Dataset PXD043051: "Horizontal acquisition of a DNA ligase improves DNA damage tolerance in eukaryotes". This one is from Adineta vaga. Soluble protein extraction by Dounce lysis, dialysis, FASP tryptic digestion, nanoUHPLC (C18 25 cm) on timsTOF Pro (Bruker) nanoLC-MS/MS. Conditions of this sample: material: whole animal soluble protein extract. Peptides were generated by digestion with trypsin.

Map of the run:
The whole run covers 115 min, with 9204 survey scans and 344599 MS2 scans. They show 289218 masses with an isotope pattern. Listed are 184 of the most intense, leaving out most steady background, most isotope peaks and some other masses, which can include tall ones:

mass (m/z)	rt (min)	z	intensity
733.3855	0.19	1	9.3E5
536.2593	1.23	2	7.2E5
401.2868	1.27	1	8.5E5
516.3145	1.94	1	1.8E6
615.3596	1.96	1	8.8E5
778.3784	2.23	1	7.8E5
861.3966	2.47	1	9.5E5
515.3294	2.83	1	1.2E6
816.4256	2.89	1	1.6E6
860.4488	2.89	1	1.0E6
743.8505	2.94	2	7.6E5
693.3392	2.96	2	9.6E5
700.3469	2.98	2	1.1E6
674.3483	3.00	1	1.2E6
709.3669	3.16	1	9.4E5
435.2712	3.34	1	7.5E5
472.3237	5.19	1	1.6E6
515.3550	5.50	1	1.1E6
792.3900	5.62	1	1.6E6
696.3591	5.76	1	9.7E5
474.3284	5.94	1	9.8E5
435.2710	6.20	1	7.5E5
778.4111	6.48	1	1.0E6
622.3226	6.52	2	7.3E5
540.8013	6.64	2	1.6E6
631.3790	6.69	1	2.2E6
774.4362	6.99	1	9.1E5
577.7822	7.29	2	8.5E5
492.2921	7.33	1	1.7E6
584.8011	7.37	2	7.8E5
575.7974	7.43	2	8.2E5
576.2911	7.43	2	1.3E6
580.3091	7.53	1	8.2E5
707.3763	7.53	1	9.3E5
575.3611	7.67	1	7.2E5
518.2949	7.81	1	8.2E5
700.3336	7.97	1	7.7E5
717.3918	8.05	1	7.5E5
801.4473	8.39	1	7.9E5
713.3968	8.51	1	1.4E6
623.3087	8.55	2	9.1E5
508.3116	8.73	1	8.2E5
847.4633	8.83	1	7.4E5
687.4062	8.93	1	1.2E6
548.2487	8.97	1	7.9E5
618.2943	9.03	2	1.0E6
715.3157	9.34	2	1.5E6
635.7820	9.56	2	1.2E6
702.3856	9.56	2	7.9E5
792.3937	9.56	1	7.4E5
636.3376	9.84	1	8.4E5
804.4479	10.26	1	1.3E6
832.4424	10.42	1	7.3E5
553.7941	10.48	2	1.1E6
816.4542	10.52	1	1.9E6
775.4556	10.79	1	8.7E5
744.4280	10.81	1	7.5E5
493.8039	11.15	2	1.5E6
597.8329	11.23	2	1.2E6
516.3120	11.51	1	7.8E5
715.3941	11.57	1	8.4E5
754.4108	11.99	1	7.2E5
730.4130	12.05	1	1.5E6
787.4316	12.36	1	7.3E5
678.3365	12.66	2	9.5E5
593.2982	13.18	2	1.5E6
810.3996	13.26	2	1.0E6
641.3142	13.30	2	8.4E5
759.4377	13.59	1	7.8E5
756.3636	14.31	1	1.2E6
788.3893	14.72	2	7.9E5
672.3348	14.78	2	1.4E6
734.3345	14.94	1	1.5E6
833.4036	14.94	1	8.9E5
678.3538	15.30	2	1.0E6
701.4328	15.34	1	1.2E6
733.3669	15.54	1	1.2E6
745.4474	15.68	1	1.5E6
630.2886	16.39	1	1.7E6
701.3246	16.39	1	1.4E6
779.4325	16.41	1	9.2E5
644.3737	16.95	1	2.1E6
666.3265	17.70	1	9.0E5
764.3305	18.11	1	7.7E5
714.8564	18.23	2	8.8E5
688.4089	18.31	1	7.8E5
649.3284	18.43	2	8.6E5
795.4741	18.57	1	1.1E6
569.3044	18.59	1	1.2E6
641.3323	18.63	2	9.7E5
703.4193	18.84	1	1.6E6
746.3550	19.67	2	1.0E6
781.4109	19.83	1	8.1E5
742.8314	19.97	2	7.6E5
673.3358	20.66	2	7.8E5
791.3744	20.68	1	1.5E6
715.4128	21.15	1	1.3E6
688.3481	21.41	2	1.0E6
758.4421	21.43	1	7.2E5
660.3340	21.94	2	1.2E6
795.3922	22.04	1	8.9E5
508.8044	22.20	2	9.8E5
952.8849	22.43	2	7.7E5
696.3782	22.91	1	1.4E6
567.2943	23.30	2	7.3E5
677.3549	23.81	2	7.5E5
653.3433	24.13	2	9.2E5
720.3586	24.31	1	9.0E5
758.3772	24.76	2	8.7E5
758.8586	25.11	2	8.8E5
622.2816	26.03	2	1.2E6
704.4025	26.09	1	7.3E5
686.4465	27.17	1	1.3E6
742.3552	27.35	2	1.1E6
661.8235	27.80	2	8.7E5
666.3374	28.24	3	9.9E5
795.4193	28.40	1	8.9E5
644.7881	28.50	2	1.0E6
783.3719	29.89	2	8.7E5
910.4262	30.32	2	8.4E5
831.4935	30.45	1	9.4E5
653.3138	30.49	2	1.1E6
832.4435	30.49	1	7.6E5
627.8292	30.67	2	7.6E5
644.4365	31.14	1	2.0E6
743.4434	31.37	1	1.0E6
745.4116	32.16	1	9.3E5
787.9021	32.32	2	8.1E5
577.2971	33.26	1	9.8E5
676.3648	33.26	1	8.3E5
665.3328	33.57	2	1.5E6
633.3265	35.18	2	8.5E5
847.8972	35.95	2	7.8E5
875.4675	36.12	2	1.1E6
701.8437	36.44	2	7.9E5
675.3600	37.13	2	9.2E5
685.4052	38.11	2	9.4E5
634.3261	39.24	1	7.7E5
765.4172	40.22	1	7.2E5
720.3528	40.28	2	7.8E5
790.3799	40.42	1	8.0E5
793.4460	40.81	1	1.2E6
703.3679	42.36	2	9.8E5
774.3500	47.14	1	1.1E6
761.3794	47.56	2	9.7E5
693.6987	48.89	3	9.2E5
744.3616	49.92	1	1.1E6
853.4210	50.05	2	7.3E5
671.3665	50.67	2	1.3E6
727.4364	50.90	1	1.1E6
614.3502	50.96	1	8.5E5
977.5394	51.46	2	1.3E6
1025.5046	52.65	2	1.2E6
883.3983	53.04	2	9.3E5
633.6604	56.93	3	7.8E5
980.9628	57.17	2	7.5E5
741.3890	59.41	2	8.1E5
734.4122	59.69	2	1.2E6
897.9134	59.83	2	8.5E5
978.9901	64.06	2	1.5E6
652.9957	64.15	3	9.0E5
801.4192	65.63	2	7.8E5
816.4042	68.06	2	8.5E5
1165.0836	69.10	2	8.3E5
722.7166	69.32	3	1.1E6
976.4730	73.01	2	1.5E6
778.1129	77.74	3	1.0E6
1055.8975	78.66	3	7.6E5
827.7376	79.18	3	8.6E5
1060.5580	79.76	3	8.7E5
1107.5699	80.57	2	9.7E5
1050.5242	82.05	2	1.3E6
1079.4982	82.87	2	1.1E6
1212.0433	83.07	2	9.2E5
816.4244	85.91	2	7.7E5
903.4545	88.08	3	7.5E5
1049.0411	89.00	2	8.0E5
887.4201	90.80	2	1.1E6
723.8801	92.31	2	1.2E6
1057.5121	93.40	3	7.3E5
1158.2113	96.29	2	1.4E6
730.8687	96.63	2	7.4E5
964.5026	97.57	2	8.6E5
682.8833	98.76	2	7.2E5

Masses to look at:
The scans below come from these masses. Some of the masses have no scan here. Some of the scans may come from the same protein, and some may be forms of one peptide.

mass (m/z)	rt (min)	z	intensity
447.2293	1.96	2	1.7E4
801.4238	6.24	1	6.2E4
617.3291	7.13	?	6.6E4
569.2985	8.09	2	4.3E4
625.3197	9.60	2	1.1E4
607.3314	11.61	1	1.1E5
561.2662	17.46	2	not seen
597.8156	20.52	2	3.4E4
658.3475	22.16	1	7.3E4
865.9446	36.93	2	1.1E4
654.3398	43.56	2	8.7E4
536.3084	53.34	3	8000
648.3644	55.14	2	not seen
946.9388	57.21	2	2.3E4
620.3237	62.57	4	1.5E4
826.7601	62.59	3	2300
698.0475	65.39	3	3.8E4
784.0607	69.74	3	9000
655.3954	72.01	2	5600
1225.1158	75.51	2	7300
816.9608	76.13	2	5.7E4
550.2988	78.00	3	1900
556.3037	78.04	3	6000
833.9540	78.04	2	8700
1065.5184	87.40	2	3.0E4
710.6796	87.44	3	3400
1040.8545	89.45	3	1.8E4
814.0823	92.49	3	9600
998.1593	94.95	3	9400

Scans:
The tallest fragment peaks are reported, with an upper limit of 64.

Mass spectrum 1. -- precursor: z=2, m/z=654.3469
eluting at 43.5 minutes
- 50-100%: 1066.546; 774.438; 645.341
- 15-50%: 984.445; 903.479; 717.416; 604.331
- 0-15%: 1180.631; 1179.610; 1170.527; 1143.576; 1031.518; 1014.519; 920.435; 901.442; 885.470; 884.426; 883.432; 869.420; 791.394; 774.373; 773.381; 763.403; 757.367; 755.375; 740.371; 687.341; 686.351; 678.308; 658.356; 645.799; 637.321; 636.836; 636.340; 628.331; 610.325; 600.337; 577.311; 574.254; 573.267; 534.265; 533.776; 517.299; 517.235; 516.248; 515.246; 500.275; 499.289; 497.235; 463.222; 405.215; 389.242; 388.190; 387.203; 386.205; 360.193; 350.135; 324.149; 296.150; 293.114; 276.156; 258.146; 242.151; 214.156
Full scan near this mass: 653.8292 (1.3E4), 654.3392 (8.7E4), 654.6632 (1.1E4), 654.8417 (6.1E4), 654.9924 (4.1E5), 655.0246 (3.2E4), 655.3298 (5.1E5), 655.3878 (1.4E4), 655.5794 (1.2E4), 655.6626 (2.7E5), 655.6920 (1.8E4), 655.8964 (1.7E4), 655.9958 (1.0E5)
Sequence: unidentified

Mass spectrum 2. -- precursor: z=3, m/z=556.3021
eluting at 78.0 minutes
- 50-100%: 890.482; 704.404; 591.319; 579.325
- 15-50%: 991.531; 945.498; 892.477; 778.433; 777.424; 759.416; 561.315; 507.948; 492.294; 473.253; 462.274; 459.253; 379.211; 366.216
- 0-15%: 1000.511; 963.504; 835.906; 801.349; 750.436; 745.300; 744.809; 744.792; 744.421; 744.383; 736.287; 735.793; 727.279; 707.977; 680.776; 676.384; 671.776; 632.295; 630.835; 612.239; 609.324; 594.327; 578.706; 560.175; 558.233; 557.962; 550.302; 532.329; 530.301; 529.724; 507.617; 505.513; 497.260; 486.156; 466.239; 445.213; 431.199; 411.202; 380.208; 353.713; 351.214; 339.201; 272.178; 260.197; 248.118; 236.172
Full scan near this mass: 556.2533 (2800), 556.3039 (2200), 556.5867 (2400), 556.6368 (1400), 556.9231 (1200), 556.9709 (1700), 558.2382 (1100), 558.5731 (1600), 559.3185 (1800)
Sequence: GAHILSPTWIEAMIK
Estimated probability: 99%
Protein: Mediator of DNA damage checkpoint protein 1 (XAT740_LOCUS41048, A0A815UVI8, Adineta ricciae)
Peak annotations: 260.197 is y2, 462.274 is y4, 591.319 is y5, 704.404 is y6, 890.482 is y7, 991.531 is y8, 379.211 is b4, 492.294 is b5, 579.325 is b6, 676.384 is b7, 777.424 is b8, 963.504 is b9, 248.118 is b3-H2O, 561.315 is b6-H2O, 759.416 is b8-H2O, 380.208 is b8-H2O^2+, 945.498 is b9-H2O, 473.253 is b9-H2O^2+, 351.214 is a4, 550.302 is precursor-H2O^3+, 445.213 is internal-IEAM

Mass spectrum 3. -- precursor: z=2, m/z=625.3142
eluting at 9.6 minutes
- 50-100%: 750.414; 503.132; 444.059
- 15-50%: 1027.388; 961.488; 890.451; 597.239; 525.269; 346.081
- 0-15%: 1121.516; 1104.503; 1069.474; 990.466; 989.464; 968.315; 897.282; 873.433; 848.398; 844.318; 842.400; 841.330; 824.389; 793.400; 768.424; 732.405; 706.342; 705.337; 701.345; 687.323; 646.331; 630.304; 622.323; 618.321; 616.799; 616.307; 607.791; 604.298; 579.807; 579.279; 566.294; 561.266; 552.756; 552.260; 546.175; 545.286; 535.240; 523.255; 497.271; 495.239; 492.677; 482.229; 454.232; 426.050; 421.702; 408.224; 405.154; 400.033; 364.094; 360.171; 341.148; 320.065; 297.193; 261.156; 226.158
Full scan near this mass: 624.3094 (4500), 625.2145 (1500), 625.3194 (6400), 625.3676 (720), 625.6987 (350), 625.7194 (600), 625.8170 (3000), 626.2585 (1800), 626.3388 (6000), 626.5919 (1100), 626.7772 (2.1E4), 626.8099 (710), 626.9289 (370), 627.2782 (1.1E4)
Sequence: KC(+57.02)APFTHFNK
Estimated probability: 99%
Protein: Uncharacterized protein (XAT740_LOCUS931, A0A813PYA7, Adineta ricciae)
Peak annotations: 261.156 is y2, 408.224 is y3, 545.286 is y4, 646.331 is y5, 793.400 is y6, 890.451 is y7, 961.488 is y8, 1121.516 is y9, 561.266 is y9^2+, 360.171 is b3, 604.298 is b5, 705.337 is b6, 842.400 is b7, 421.702 is b7^2+, 989.464 is b8, 495.239 is b8^2+, 552.260 is b9^2+, 873.433 is y7-NH3, 1104.503 is y9-NH3, 552.756 is y9-NH3^2+, 687.323 is b6-H2O, 824.389 is b7-H2O, 616.307 is precursor-H2O^2+, 616.799 is precursor-NH3^2+, 630.304 is internal-PFTHF

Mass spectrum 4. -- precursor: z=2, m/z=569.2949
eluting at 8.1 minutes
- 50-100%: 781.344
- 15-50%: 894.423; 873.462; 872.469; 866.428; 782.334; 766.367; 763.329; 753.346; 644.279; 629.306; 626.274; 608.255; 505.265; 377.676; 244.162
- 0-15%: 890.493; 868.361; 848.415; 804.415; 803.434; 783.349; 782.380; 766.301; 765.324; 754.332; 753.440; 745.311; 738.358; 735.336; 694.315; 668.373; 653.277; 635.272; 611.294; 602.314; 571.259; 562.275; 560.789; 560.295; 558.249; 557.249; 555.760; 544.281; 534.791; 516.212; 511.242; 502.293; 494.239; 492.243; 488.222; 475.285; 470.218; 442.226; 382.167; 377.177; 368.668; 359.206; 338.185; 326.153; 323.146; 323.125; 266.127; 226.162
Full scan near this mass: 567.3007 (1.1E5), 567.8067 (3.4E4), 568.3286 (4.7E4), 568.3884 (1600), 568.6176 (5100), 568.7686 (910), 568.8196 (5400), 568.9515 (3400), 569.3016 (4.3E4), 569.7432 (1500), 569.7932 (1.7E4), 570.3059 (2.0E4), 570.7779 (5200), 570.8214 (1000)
Sequence: AGHGFSSHIPK
Estimated probability: 50%
Other possibilities: AGHGFSSHLPK, probability 50%
Leucine and isoleucine cannot be told apart here.
Protein: AB hydrolase-1 domain-containing protein (XAT740_LOCUS45021, A0A815Z1C8, Adineta ricciae)
Peak annotations (first sequence): 244.162 is y2, 668.373 is y6, 872.469 is y8, 505.265 is y9^2+, 266.127 is b3, 323.146 is b4, 470.218 is b5, 557.249 is b6, 644.279 is b7, 781.344 is b8, 894.423 is b9, 626.274 is b7-H2O, 763.329 is b8-H2O, 382.167 is b8-H2O^2+, 753.346 is a8, 866.428 is a9, 560.295 is precursor-H2O^2+, 560.789 is precursor-NH3^2+, 338.185 is internal-SHI

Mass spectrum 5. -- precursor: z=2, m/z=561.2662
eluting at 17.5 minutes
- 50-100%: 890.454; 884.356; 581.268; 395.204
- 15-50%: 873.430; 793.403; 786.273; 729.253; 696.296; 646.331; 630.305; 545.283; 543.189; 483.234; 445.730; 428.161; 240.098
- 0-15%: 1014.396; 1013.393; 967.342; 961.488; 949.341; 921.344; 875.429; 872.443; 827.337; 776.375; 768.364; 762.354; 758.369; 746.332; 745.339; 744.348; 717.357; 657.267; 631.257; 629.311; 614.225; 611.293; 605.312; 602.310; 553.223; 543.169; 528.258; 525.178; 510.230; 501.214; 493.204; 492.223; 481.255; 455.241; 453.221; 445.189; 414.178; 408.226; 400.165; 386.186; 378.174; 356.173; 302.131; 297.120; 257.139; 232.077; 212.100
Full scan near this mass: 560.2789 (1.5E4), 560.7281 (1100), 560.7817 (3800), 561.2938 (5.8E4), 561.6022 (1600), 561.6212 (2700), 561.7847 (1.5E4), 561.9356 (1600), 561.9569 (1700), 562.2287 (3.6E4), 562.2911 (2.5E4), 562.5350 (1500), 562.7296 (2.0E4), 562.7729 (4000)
Relative to scan 3, the neutral mass is about 128.10 Da lighter. Recurring here: scan 3's y3, y4, y5, y6, y7 and y8. Moved by the same mass: scan 3's b3 to 232.077 (b2 here).
Sequence: C(+57.02)APFTHFNK
Estimated probability: 99%
Protein: Uncharacterized protein (XAT740_LOCUS931, A0A813PYA7, Adineta ricciae)
Peak annotations: 408.226 is y3, 545.283 is y4, 646.331 is y5, 793.403 is y6, 890.454 is y7, 445.730 is y7^2+, 961.488 is y8, 481.255 is y8^2+, 232.077 is b2, 528.258 is y4-NH3, 629.311 is y5-NH3, 776.375 is y6-NH3, 872.443 is y7-H2O, 873.430 is y7-NH3, 696.296 is b6-H2O, 386.186 is internal-FTH, 483.234 is internal-PFTH, 630.305 is internal-PFTHF, 744.348 is internal-PFTHFN

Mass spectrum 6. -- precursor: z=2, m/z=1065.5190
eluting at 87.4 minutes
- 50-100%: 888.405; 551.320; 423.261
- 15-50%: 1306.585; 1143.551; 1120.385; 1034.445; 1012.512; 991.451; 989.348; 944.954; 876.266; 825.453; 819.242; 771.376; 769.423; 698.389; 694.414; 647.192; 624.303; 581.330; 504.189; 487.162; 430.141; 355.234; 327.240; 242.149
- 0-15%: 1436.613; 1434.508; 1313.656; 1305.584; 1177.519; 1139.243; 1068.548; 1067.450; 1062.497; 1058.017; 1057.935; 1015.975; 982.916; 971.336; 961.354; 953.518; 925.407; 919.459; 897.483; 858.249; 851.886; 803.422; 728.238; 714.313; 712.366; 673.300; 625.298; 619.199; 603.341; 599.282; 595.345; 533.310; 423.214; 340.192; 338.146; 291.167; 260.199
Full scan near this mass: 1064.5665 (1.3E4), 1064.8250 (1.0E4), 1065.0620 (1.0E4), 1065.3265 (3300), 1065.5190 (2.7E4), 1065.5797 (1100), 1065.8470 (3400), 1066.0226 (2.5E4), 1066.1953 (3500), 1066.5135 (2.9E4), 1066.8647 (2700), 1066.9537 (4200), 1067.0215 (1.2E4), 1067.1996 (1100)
Sequence: VAALPEIMQDAGYFTTMSGK
Estimated probability: 99%
Protein: Sulfatase N-terminal domain-containing protein (JYZ213_LOCUS26161, A0A814VGM4, Adineta steineri)
Peak annotations: 291.167 is y3, 624.303 is y6, 771.376 is y7, 991.451 is y9, 1062.497 is y10, 1177.519 is y11, 1305.584 is y12, 1436.613 is y13, 888.405 is y16^2+, 944.954 is y17^2+, 1015.975 is y19^2+, 242.149 is b3, 355.234 is b4, 581.330 is b6, 694.414 is b7, 825.453 is b8, 953.518 is b9, 1068.548 is b10, 327.240 is a4, 714.313 is internal-PEIMQD, 1306.585 is y12 isotope

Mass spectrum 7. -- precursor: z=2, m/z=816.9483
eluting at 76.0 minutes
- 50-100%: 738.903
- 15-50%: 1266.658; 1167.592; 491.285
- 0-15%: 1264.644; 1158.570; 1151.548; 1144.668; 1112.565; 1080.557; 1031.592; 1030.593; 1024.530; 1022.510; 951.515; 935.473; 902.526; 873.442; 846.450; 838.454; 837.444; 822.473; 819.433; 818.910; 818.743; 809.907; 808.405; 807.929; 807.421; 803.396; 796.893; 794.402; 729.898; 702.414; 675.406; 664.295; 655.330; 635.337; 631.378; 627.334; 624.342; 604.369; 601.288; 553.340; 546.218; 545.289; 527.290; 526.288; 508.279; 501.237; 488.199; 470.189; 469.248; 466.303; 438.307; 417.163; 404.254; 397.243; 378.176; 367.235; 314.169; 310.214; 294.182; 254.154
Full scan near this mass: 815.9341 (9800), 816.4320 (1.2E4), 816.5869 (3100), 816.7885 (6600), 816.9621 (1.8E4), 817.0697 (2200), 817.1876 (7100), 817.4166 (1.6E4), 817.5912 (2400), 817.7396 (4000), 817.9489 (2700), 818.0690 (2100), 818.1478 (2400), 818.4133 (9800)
Sequence: GVPIVSEEFALSGISK
Estimated probability: 99%
Protein: Mediator of DNA damage checkpoint protein 1 (XAT740_LOCUS41048, A0A815UVI8, Adineta ricciae)
Peak annotations: 404.254 is y4, 491.285 is y5, 604.369 is y6, 675.406 is y7, 822.473 is y8, 951.515 is y9, 1080.557 is y10, 1167.592 is y11, 1266.658 is y12, 738.903 is y14^2+, 254.154 is b3, 367.235 is b4, 466.303 is b5, 553.340 is b6, 729.898 is y14-H2O^2+, 438.307 is a5, 310.214 is internal-VPI, 397.243 is internal-PIVS, 526.288 is internal-PIVSE, 655.330 is internal-PIVSEE

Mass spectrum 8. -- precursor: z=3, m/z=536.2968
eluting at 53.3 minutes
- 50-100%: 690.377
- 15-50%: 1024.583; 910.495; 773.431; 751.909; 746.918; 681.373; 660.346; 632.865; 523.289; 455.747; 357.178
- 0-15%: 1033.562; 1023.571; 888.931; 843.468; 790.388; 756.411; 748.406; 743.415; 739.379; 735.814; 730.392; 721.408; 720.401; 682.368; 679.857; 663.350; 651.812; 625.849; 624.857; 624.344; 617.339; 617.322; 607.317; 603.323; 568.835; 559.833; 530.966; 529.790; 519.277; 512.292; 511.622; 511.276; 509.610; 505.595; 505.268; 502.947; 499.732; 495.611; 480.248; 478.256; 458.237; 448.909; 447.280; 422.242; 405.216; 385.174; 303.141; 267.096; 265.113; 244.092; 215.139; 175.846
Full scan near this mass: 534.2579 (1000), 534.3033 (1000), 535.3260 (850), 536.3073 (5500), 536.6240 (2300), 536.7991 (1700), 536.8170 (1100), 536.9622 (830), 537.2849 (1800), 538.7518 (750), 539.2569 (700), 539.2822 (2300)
Sequence: NLDQLIHLHTQFK
Estimated probability: 99%
Protein: Uncharacterized protein (EDS130_LOCUS7164, A0A813VM55, Adineta ricciae)
Peak annotations: 422.242 is y3, 523.289 is y4, 660.346 is y5, 773.431 is y6, 910.495 is y7, 455.747 is y7^2+, 1023.571 is y8, 512.292 is y8^2+, 568.835 is y9^2+, 632.865 is y10^2+, 690.377 is y11^2+, 746.918 is y12^2+, 405.216 is y3-NH3, 756.411 is y6-NH3, 559.833 is y9-H2O^2+, 624.344 is y10-NH3^2+, 681.373 is y11-H2O^2+, 244.092 is internal-DQ, 357.178 is internal-LDQ

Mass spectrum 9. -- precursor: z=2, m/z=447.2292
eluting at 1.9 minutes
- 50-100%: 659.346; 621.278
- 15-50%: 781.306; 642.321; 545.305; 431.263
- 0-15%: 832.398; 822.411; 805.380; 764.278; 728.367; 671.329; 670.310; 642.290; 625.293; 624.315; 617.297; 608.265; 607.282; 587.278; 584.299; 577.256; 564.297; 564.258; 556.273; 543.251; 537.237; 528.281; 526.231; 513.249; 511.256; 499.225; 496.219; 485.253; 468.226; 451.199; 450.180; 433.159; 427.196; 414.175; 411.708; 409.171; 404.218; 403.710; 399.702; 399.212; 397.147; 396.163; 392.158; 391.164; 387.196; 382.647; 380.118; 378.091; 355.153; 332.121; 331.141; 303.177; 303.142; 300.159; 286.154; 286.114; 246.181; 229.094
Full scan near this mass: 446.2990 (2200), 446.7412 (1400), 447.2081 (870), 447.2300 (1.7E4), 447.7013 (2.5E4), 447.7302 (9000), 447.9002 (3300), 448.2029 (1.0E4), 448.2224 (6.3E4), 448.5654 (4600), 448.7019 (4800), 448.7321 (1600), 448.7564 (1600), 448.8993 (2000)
Sequence: AYNNGQVK
Estimated probability: 99%
Protein: DUF4440 domain-containing protein (EDS130_LOCUS16185, A0A814IV50, Adineta ricciae)
Peak annotations: 246.181 is y2, 431.263 is y4, 545.305 is y5, 659.346 is y6, 822.411 is y7, 411.708 is y7^2+, 528.281 is y5-NH3, 642.321 is y6-NH3, 805.380 is y7-NH3, 331.141 is b3-H2O, 332.121 is b3-NH3, 286.114 is internal-NNG, 392.158 is internal-YNN, 414.175 is internal-NNGQ

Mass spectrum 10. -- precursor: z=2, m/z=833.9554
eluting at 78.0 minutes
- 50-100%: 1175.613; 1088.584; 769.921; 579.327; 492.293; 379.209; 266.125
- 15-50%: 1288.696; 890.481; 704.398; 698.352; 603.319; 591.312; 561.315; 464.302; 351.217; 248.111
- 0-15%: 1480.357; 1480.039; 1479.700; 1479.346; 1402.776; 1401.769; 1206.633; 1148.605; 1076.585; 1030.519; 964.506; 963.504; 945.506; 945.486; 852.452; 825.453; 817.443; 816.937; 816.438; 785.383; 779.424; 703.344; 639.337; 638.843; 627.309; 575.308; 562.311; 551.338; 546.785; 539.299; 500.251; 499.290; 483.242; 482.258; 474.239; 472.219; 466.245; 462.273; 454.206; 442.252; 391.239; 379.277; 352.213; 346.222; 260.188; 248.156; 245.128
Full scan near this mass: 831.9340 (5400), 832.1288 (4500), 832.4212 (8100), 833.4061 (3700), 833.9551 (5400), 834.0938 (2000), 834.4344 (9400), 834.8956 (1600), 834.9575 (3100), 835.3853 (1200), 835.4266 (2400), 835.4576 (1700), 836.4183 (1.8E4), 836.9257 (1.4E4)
Same neutral mass as scan 2, at another charge and at about the same time. The peaks in common include scan 2's b4, b5, b6, b9, y4, y5, y6 and y7.
Sequence: GAHILSPTWIEAMIK
Estimated probability: 99%
Protein: Mediator of DNA damage checkpoint protein 1 (XAT740_LOCUS41048, A0A815UVI8, Adineta ricciae)
Peak annotations: 391.239 is y3, 462.273 is y4, 591.312 is y5, 704.398 is y6, 890.481 is y7, 1088.584 is y9, 1175.613 is y10, 1288.696 is y11, 1401.769 is y12, 769.921 is y13^2+, 266.125 is b3, 379.209 is b4, 492.293 is b5, 579.327 is b6, 963.504 is b9, 482.258 is b9^2+, 1076.585 is b10, 603.319 is b11^2+, 638.843 is b12^2+, 248.111 is b3-H2O, 561.315 is b6-H2O, 945.486 is b9-H2O, 351.217 is a4, 825.453 is precursor-NH3^2+, 472.219 is internal-SPTW, 500.251 is internal-WIEA, 627.309 is internal-PTWIE, 698.352 is internal-PTWIEA, 964.506 is b9 isotope

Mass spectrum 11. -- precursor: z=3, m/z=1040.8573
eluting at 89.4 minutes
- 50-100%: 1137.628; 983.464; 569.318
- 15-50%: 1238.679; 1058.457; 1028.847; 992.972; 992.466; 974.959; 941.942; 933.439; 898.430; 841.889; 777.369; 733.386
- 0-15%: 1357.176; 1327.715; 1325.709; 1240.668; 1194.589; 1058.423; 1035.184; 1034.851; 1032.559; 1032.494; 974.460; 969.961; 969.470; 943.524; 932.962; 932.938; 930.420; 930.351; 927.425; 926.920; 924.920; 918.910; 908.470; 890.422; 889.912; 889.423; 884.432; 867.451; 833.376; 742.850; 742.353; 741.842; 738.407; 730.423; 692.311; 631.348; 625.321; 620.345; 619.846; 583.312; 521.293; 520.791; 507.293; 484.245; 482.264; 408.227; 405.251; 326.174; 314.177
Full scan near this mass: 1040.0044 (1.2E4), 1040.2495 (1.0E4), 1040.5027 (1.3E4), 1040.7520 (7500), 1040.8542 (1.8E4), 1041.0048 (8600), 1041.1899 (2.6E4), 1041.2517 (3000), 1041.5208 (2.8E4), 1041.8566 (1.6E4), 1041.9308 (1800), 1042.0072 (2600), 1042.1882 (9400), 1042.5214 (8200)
Sequence: KAGNENEWEPIDVAELSTPPPLPEVFNK
Estimated probability: 90%
Protein: Ubiquitin-like domain-containing protein (BJG266_LOCUS2760, A0A813P2M6, Adineta steineri)
Peak annotations: 408.227 is y3, 507.293 is y4, 733.386 is y6, 943.524 is y8, 520.791 is y9^2+, 1137.628 is y10, 569.318 is y10^2+, 1238.679 is y11, 619.846 is y11^2+, 1325.709 is y12, 1058.457 is b9, 692.311 is b12^2+, 741.842 is b13^2+, 777.369 is b14^2+, 841.889 is b15^2+, 898.430 is b16^2+, 941.942 is b17^2+, 992.466 is b18^2+, 1194.589 is b22^2+, 1357.176 is b25^2+, 833.376 is b15-NH3^2+, 889.423 is b16-H2O^2+, 889.912 is b16-NH3^2+, 932.938 is b17-H2O^2+, 933.439 is b17-NH3^2+, 983.464 is b18-H2O^2+, 1032.494 is b19-NH3^2+, 1034.851 is precursor-H2O^3+, 1035.184 is precursor-NH3^3+, 405.251 is internal-PPPL, 625.321 is internal-PIDVAE, 631.348 is internal-PPPLPE, 992.972 is b18^2+ isotope

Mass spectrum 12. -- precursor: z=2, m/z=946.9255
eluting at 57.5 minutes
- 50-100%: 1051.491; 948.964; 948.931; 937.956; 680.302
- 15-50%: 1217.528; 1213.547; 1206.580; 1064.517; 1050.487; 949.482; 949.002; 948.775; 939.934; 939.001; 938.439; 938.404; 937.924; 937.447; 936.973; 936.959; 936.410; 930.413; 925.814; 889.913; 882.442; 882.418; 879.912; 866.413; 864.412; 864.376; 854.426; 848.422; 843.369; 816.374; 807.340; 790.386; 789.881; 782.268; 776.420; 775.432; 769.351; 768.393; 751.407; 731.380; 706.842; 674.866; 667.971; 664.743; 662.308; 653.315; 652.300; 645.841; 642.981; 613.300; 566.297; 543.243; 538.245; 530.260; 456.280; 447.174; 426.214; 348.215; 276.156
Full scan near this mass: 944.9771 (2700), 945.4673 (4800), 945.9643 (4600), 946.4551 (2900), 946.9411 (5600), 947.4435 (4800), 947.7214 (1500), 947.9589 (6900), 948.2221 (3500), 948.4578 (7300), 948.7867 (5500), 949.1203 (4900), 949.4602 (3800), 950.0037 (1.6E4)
Sequence: no confident match

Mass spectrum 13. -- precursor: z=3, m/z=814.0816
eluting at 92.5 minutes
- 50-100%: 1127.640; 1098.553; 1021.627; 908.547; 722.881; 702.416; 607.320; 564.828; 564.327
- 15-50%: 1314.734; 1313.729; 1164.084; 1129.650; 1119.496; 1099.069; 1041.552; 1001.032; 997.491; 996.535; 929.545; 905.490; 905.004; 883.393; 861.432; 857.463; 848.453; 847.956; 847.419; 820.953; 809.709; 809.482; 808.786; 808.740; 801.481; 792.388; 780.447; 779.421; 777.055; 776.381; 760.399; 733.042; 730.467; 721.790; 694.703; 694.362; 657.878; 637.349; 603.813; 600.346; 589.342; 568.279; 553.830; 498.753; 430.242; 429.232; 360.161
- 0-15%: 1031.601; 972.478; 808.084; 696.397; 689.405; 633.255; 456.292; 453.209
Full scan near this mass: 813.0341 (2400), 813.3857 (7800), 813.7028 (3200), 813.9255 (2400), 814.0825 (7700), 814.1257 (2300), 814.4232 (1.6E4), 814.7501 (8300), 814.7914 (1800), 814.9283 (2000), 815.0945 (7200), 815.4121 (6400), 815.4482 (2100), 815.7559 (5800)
Sequence: unassigned

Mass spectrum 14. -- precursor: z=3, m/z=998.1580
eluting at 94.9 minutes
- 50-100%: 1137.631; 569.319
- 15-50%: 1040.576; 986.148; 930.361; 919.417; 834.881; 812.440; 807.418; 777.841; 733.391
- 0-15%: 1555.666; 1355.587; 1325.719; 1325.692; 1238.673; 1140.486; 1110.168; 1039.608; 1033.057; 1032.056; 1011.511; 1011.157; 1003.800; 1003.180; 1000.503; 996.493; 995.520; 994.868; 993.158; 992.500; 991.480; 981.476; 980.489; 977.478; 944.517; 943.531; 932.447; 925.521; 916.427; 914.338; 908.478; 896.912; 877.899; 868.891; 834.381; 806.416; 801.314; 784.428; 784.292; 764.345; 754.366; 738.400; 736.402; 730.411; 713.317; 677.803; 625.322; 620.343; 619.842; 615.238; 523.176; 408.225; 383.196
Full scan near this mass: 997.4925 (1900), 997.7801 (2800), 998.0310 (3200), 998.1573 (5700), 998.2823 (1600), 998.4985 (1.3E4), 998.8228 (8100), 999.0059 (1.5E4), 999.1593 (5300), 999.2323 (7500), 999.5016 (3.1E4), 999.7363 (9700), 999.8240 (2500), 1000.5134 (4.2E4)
Against scan 11, the neutral mass is about 128.10 Da lighter. Recurring here: scan 11's y3, y6, y8, y10, y10^2+, y11, y11^2+ and y12. Moved by the same mass: that scan's b9 to 930.361 (b8 here).
Sequence: AGNENEWEPIDVAELSTPPPLPEVFNK
Estimated probability: 90%
Protein: Ubiquitin-like domain-containing protein (BJG266_LOCUS2760, A0A813P2M6, Adineta steineri)
Peak annotations: 408.225 is y3, 733.391 is y6, 943.531 is y8, 1040.576 is y9, 1137.631 is y10, 569.319 is y10^2+, 1238.673 is y11, 619.842 is y11^2+, 1325.719 is y12, 784.428 is y14^2+, 1032.056 is y19^2+, 615.238 is b6, 801.314 is b7, 930.361 is b8, 1140.486 is b10, 925.521 is y8-H2O, 784.292 is b7-NH3, 383.196 is internal-STPP, 625.322 is internal-PIDVAE, 620.343 is y11^2+ isotope

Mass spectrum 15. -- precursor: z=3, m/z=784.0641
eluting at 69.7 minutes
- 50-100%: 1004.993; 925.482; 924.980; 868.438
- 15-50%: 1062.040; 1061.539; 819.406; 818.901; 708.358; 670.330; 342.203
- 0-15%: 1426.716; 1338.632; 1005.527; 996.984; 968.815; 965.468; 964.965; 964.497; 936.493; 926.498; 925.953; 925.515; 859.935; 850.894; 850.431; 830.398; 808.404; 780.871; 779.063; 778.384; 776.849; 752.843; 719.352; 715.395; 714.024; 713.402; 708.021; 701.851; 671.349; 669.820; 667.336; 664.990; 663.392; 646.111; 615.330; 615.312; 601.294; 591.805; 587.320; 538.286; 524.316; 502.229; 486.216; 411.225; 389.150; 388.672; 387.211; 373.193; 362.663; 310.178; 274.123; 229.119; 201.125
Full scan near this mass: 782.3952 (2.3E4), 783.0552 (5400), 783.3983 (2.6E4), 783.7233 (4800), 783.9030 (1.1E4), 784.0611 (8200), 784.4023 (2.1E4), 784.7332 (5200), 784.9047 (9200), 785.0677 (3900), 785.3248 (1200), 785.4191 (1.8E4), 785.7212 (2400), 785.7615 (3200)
Sequence: DLIC(+57.02)IVAQVHKNEYEDLYK
Estimated probability: 99%
Protein: Mediator of DNA damage checkpoint protein 1 (XAT740_LOCUS41048, A0A815UVI8, Adineta ricciae)
Peak annotations: 310.178 is y2, 538.286 is y4, 667.336 is y5, 830.398 is y6, 601.294 is y9^2+, 1338.632 is y10, 669.820 is y10^2+, 719.352 is y11^2+, 818.901 is y13^2+, 868.438 is y14^2+, 924.980 is y15^2+, 1004.993 is y16^2+, 670.330 is y16^3+, 1061.539 is y17^2+, 229.119 is b2, 342.203 is b3, 502.229 is b4, 615.312 is b5, 859.935 is y14-NH3^2+, 201.125 is a2, 587.320 is a5, 778.384 is precursor-NH3^3+, 274.123 is internal-IC(+57.02), 373.193 is internal-C(+57.02)IV, 819.406 is y13^2+ isotope, 925.482 is y15^2+ isotope, 1062.040 is y17^2+ isotope

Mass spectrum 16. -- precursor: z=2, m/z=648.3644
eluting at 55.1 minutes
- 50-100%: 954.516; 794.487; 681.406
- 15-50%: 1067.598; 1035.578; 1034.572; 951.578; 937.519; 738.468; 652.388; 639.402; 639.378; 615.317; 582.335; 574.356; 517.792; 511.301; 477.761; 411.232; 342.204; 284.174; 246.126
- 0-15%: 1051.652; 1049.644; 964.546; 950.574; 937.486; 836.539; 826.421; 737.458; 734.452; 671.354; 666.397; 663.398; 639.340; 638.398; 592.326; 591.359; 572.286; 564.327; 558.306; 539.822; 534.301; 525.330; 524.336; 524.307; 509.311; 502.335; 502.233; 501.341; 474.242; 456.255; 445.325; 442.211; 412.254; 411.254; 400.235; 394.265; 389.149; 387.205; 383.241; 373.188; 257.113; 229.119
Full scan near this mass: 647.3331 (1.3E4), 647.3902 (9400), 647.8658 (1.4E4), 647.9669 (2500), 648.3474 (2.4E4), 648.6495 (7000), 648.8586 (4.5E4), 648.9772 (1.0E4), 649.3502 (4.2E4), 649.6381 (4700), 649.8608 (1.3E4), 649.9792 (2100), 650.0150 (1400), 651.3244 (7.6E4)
Compared with scan 15, this peptide measures about 1054.46 Da lighter. The peaks in common include that scan's b2, b3, b4 and b5. Moved by the same mass, divided by the ion's charge: scan 15's y10 to 284.174 (y2 here), y16^2+ to 477.761 (y8^2+ here), y17^2+ to 534.301 (y9^2+ here).
Sequence: DLIC(+57.02)IVAQVHK
Estimated probability: 65%
Other possibilities: DIIC(+57.02)IVAQVHK, probability 30%
Leucine and isoleucine cannot be told apart here.
Protein: Mediator of DNA damage checkpoint protein 1 (XAT740_LOCUS41048, A0A815UVI8, Adineta ricciae)
Peak annotations (first sequence): 284.174 is y2, 383.241 is y3, 511.301 is y4, 582.335 is y5, 681.406 is y6, 794.487 is y7, 954.516 is y8, 477.761 is y8^2+, 1067.598 is y9, 534.301 is y9^2+, 229.119 is b2, 342.204 is b3, 502.233 is b4, 615.317 is b5, 937.486 is y8-NH3, 373.188 is internal-C(+57.02)IV, 387.205 is internal-LIC(+57.02), 412.254 is internal-IVAQ
Further peaks fit a co-eluting peptide: FPVNVVHGLLAK [z=2] - 501.341 is y5, 638.398 is y6, 836.539 is y8, 950.574 is y9, 1049.644 is y10

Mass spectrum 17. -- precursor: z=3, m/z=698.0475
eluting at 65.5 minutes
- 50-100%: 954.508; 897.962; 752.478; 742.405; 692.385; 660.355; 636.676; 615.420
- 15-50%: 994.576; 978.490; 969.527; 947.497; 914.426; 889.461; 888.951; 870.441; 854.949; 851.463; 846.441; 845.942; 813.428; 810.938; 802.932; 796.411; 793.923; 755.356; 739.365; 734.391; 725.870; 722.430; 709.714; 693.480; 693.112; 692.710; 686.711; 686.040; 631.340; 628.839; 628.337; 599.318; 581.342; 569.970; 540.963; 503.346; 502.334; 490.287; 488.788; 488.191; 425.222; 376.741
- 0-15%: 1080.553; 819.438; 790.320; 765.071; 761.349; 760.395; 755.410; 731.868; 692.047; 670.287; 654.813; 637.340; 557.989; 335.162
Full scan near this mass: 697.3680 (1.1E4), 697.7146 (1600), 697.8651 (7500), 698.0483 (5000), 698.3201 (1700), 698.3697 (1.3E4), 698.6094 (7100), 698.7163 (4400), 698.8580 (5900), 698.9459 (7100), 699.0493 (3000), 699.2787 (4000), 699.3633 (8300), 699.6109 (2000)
Sequence: IALSSHLNFDQNHLVTLR(+14.02)
Estimated probability: 85%
Other possibilities: other, probability 15%
Protein: Mediator of DNA damage checkpoint protein 1 (XAT740_LOCUS41048, A0A815UVI8, Adineta ricciae)
Peak annotations: 502.334 is y4, 615.420 is y5, 752.478 is y6, 376.741 is y6^2+, 994.576 is y8, 628.839 is y10^2+, 742.405 is y12^2+, 810.938 is y13^2+, 897.962 is y15^2+, 954.508 is y16^2+, 636.676 is y16^3+, 660.355 is y17^3+, 722.430 is b7, 739.365 is b13^2+, 488.788 is y8-H2O^2+, 845.942 is y14-NH3^2+, 888.951 is y15-H2O^2+, 889.461 is y15-NH3^2+, 819.438 is b8-NH3, 1080.553 is b10-H2O, 692.047 is precursor-H2O^3+, 692.385 is precursor-NH3^3+, 846.441 is y14-NH3^2+ isotope

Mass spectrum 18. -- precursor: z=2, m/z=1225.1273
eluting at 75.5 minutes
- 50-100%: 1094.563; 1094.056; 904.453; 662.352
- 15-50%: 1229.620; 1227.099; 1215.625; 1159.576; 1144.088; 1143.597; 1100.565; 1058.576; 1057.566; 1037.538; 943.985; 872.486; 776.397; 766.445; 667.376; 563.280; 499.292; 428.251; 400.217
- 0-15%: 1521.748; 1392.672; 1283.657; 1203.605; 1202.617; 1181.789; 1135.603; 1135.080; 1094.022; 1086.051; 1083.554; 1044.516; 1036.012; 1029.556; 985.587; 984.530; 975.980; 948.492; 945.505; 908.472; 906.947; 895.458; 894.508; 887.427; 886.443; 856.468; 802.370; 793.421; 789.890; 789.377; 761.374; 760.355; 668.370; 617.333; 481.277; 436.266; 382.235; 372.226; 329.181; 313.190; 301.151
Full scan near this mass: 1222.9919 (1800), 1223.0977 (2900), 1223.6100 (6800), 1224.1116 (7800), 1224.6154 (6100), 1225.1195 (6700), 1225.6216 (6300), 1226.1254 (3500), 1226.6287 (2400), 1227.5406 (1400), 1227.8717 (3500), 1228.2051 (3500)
Sequence: unidentified

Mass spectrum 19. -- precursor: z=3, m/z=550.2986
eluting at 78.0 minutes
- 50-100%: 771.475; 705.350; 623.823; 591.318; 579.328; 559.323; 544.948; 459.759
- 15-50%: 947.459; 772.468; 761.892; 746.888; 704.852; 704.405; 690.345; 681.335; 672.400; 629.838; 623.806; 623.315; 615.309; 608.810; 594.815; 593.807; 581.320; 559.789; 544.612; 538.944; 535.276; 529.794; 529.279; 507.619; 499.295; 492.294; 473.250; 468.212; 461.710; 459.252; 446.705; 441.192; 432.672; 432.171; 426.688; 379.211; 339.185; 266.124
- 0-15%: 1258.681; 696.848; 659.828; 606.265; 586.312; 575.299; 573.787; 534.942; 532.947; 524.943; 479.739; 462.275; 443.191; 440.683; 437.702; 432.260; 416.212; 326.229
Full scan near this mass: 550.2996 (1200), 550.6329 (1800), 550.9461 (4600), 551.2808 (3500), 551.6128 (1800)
Compared with scan 2, this peptide measures about 18.01 Da lighter. The peaks in common include that scan's b4, b5, b6, y4, y5 and y6.
Sequence: GAHILSPT(-18.01)WIEAMIK
Estimated probability: 85%
Other possibilities: other, probability 15%
Protein: Mediator of DNA damage checkpoint protein 1 (XAT740_LOCUS41048, A0A815UVI8, Adineta ricciae)
Peak annotations: 462.275 is y4, 591.318 is y5, 704.405 is y6, 507.619 is y13^3+, 266.124 is b3, 379.211 is b4, 492.294 is b5, 579.328 is b6, 473.250 is b9^2+, 529.794 is b10^2+, 1258.681 is b12, 629.838 is b12^2+

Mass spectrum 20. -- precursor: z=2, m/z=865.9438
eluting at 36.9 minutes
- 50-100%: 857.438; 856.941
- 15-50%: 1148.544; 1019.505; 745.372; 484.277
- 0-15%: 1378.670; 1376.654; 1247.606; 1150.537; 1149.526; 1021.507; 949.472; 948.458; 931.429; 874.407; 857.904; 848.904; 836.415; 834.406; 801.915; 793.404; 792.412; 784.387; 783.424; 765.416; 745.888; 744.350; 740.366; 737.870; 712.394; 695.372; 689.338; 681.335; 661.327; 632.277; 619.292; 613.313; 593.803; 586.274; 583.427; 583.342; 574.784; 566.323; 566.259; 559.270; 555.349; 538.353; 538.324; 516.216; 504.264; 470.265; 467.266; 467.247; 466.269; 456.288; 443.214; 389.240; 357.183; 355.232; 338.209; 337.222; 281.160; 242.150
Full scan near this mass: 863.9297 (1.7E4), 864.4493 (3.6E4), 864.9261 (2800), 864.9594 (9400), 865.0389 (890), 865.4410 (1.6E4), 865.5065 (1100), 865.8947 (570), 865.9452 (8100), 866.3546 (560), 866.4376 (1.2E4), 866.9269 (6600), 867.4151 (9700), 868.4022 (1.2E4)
Sequence: QLIEVEANSKDDLEK
Estimated probability: 99%
Protein: Uncharacterized protein (EDS130_LOCUS7164, A0A813VM55, Adineta ricciae)
Peak annotations: 389.240 is y3, 504.264 is y4, 619.292 is y5, 834.406 is y7, 948.458 is y8, 1019.505 is y9, 1148.544 is y10, 574.784 is y10^2+, 1247.606 is y11, 1376.654 is y12, 745.372 is y13^2+, 801.915 is y14^2+, 242.150 is b2, 355.232 is b3, 484.277 is b4, 583.342 is b5, 712.394 is b6, 783.424 is b7, 931.429 is y8-NH3, 566.259 is y10-NH3^2+, 793.404 is y14-NH3^2+, 337.222 is b3-H2O, 338.209 is b3-NH3, 466.269 is b4-H2O, 467.247 is b4-NH3, 566.323 is b5-NH3, 695.372 is b6-NH3, 765.416 is b7-H2O, 784.387 is b14-NH3^2+, 555.349 is a5, 856.941 is precursor-H2O^2+, 857.438 is precursor-NH3^2+

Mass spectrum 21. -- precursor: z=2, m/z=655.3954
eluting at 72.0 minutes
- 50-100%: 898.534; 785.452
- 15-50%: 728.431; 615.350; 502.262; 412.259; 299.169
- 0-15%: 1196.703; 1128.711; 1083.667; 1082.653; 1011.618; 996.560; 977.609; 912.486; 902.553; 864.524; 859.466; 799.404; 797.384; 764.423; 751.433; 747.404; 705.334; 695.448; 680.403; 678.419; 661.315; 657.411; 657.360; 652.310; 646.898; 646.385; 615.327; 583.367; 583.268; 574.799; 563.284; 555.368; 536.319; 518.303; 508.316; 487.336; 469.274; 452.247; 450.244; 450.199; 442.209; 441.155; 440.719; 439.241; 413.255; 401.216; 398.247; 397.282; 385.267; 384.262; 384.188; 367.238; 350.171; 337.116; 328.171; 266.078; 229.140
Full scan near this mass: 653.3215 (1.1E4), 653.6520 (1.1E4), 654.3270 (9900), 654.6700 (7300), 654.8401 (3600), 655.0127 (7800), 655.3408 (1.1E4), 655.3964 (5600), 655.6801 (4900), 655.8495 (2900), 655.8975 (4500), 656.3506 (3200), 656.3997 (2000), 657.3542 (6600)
Sequence: INALLGLITPER
Estimated probability: 75%
Other possibilities: other, probability 25%
Peak annotations: 401.216 is y3, 502.262 is y4, 615.350 is y5, 728.431 is y6, 785.452 is y7, 898.534 is y8, 1011.618 is y9, 1082.653 is y10, 1196.703 is y11, 299.169 is b3, 412.259 is b4, 695.448 is b7, 384.188 is y3-NH3, 508.316 is b5-NH3, 678.419 is b7-NH3, 384.262 is a4, 646.385 is precursor-H2O^2+, 397.282 is internal-LLGL

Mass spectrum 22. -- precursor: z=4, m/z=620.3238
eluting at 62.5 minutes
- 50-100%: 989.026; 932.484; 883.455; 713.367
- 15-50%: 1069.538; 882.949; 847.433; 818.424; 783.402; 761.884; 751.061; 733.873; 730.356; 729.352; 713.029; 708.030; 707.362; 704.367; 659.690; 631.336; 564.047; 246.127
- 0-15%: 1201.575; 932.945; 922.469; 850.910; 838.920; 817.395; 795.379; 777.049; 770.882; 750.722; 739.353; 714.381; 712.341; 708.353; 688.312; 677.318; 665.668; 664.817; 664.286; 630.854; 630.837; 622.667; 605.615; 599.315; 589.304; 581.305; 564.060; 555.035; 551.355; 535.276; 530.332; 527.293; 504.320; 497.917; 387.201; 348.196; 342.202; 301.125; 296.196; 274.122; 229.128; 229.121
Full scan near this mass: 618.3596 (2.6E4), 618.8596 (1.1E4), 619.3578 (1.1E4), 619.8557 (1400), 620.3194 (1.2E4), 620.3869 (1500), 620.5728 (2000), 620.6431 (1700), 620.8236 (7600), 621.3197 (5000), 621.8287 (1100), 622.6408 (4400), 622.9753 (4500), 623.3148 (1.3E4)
Relative to scan 15, the neutral mass is about 128.10 Da heavier. The peaks in common include scan 15's b2 and b3. Shifted by that mass, divided by the ion's charge: scan 15's y10^2+ to 733.873 (y11^2+ here), y11^2+ to 783.402 (y12^2+ here), y13^2+ to 882.949 (y14^2+ here), y14^2+ to 932.484 (y15^2+ here), y15^2+ to 989.026 (y16^2+ here).
Sequence: DLIC(+57.02)IVAQVHKNEYEDLYKK
Estimated probability: 99%
Protein: Mediator of DNA damage checkpoint protein 1 (XAT740_LOCUS41048, A0A815UVI8, Adineta ricciae)
Peak annotations: 551.355 is y4, 1201.575 is y9, 733.873 is y11^2+, 783.402 is y12^2+, 847.433 is y13^2+, 882.949 is y14^2+, 932.484 is y15^2+, 989.026 is y16^2+, 659.690 is y16^3+, 713.029 is y17^3+, 750.722 is y18^3+, 229.121 is b2, 342.202 is b3, 714.381 is b6, 838.920 is y13-NH3^2+, 630.837 is b11-NH3^2+, 713.367 is y17^3+ isotope, 751.061 is y18^3+ isotope, 883.455 is y14^2+ isotope

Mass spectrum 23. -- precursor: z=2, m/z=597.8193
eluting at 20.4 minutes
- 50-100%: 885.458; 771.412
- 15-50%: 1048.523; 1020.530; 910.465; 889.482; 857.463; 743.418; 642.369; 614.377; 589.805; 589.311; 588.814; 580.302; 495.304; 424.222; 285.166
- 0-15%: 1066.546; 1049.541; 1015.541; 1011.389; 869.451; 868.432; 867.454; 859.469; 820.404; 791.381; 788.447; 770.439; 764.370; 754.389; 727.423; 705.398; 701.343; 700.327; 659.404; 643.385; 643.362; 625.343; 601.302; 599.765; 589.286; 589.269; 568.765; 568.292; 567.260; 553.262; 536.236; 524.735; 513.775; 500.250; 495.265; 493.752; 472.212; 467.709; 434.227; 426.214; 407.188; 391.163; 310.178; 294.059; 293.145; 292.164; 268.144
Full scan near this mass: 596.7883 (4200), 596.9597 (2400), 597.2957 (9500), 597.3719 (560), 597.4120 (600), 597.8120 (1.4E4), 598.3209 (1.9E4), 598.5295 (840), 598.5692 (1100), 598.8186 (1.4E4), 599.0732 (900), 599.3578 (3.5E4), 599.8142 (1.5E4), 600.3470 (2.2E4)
Sequence: QRPIFENYK
Estimated probability: 99%
Protein: Mediator of DNA damage checkpoint protein 1 (XAT740_LOCUS41048, A0A815UVI8, Adineta ricciae)
Peak annotations: 310.178 is y2, 424.222 is y3, 553.262 is y4, 700.327 is y5, 910.465 is y7, 285.166 is b2, 495.304 is b4, 642.369 is b5, 771.412 is b6, 885.458 is b7, 1048.523 is b8, 292.164 is y2-H2O, 293.145 is y2-NH3, 407.188 is y3-NH3, 536.236 is y4-NH3, 1049.541 is y8-NH3, 268.144 is b2-NH3, 625.343 is b5-NH3, 754.389 is b6-NH3, 867.454 is b7-H2O, 868.432 is b7-NH3, 434.227 is b7-H2O^2+, 614.377 is a5, 743.418 is a6, 857.463 is a7, 1020.530 is a8, 588.814 is precursor-H2O^2+, 589.311 is precursor-NH3^2+, 391.163 is internal-FEN, 601.302 is internal-PIFEN

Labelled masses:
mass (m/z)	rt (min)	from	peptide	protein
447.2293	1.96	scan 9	AYNNGQVK	DUF4440 domain-containing protein (A0A814IV50)
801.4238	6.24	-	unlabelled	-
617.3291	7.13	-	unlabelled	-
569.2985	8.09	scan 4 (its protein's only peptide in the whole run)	AGHGFSSHIPK (I or L uncertain)	AB hydrolase-1 domain-containing protein (A0A815Z1C8) (rests on one peptide)
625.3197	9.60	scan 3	KC(+57.02)APFTHFNK	Uncharacterized protein (A0A813PYA7)
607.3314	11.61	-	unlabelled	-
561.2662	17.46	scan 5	C(+57.02)APFTHFNK	Uncharacterized protein (A0A813PYA7)
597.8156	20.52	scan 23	QRPIFENYK	Mediator of DNA damage checkpoint protein 1 (A0A815UVI8)
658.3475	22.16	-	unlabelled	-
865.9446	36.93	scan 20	QLIEVEANSKDDLEK	Uncharacterized protein (A0A813VM55)
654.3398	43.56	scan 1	unlabelled	-
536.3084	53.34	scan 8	NLDQLIHLHTQFK	Uncharacterized protein (A0A813VM55)
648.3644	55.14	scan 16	DLIC(+57.02)IVAQVHK (I or L uncertain)	Mediator of DNA damage checkpoint protein 1 (A0A815UVI8)
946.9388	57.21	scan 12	unlabelled	-
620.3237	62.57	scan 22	DLIC(+57.02)IVAQVHKNEYEDLYKK	Mediator of DNA damage checkpoint protein 1 (A0A815UVI8)
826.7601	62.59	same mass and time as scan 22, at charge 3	DLIC(+57.02)IVAQVHKNEYEDLYKK	Mediator of DNA damage checkpoint protein 1 (A0A815UVI8)
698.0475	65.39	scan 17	IALSSHLNFDQNHLVTLR(+14.02)	Mediator of DNA damage checkpoint protein 1 (A0A815UVI8)
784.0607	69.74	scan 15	DLIC(+57.02)IVAQVHKNEYEDLYK	Mediator of DNA damage checkpoint protein 1 (A0A815UVI8)
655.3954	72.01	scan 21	INALLGLITPER (uncertain)	-
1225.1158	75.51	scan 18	unlabelled	-
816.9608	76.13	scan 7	GVPIVSEEFALSGISK	Mediator of DNA damage checkpoint protein 1 (A0A815UVI8)
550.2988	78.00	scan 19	GAHILSPT(-18.01)WIEAMIK	Mediator of DNA damage checkpoint protein 1 (A0A815UVI8)
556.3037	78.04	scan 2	GAHILSPTWIEAMIK	Mediator of DNA damage checkpoint protein 1 (A0A815UVI8)
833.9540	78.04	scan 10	GAHILSPTWIEAMIK	Mediator of DNA damage checkpoint protein 1 (A0A815UVI8)
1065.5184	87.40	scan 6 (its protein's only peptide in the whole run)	VAALPEIMQDAGYFTTMSGK	Sulfatase N-terminal domain-containing protein (A0A814VGM4) (rests on one peptide)
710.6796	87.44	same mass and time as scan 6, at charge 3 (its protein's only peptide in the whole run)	VAALPEIMQDAGYFTTMSGK	Sulfatase N-terminal domain-containing protein (A0A814VGM4) (rests on one peptide)
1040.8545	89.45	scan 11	KAGNENEWEPIDVAELSTPPPLPEVFNK	Ubiquitin-like domain-containing protein (A0A813P2M6)
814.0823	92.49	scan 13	unlabelled	-
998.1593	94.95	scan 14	AGNENEWEPIDVAELSTPPPLPEVFNK	Ubiquitin-like domain-containing protein (A0A813P2M6)

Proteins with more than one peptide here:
- Scans 2, 7, 10, 15, 16, 17, 19, 22 and 23: 7 peptides of Mediator of DNA damage checkpoint protein 1 (XAT740_LOCUS41048, A0A815UVI8, Adineta ricciae). These scans cover residues 902-919, 953-967, 1001-1009 and 1046-1081 of its 1743 residues.
- Scans 3 and 5: 2 peptides of Uncharacterized protein (XAT740_LOCUS931, A0A813PYA7, Adineta ricciae). These scans cover residues 197-206 of its 310 residues.
- Scans 8 and 20: 2 peptides of Uncharacterized protein (EDS130_LOCUS7164, A0A813VM55, Adineta ricciae). These scans cover residues 1012-1024 and 1311-1325 of its 1651 residues.
- Scans 11 and 14: 2 peptides of Ubiquitin-like domain-containing protein (BJG266_LOCUS2760, A0A813P2M6, Adineta steineri). These scans cover residues 84-111 of its 124 residues.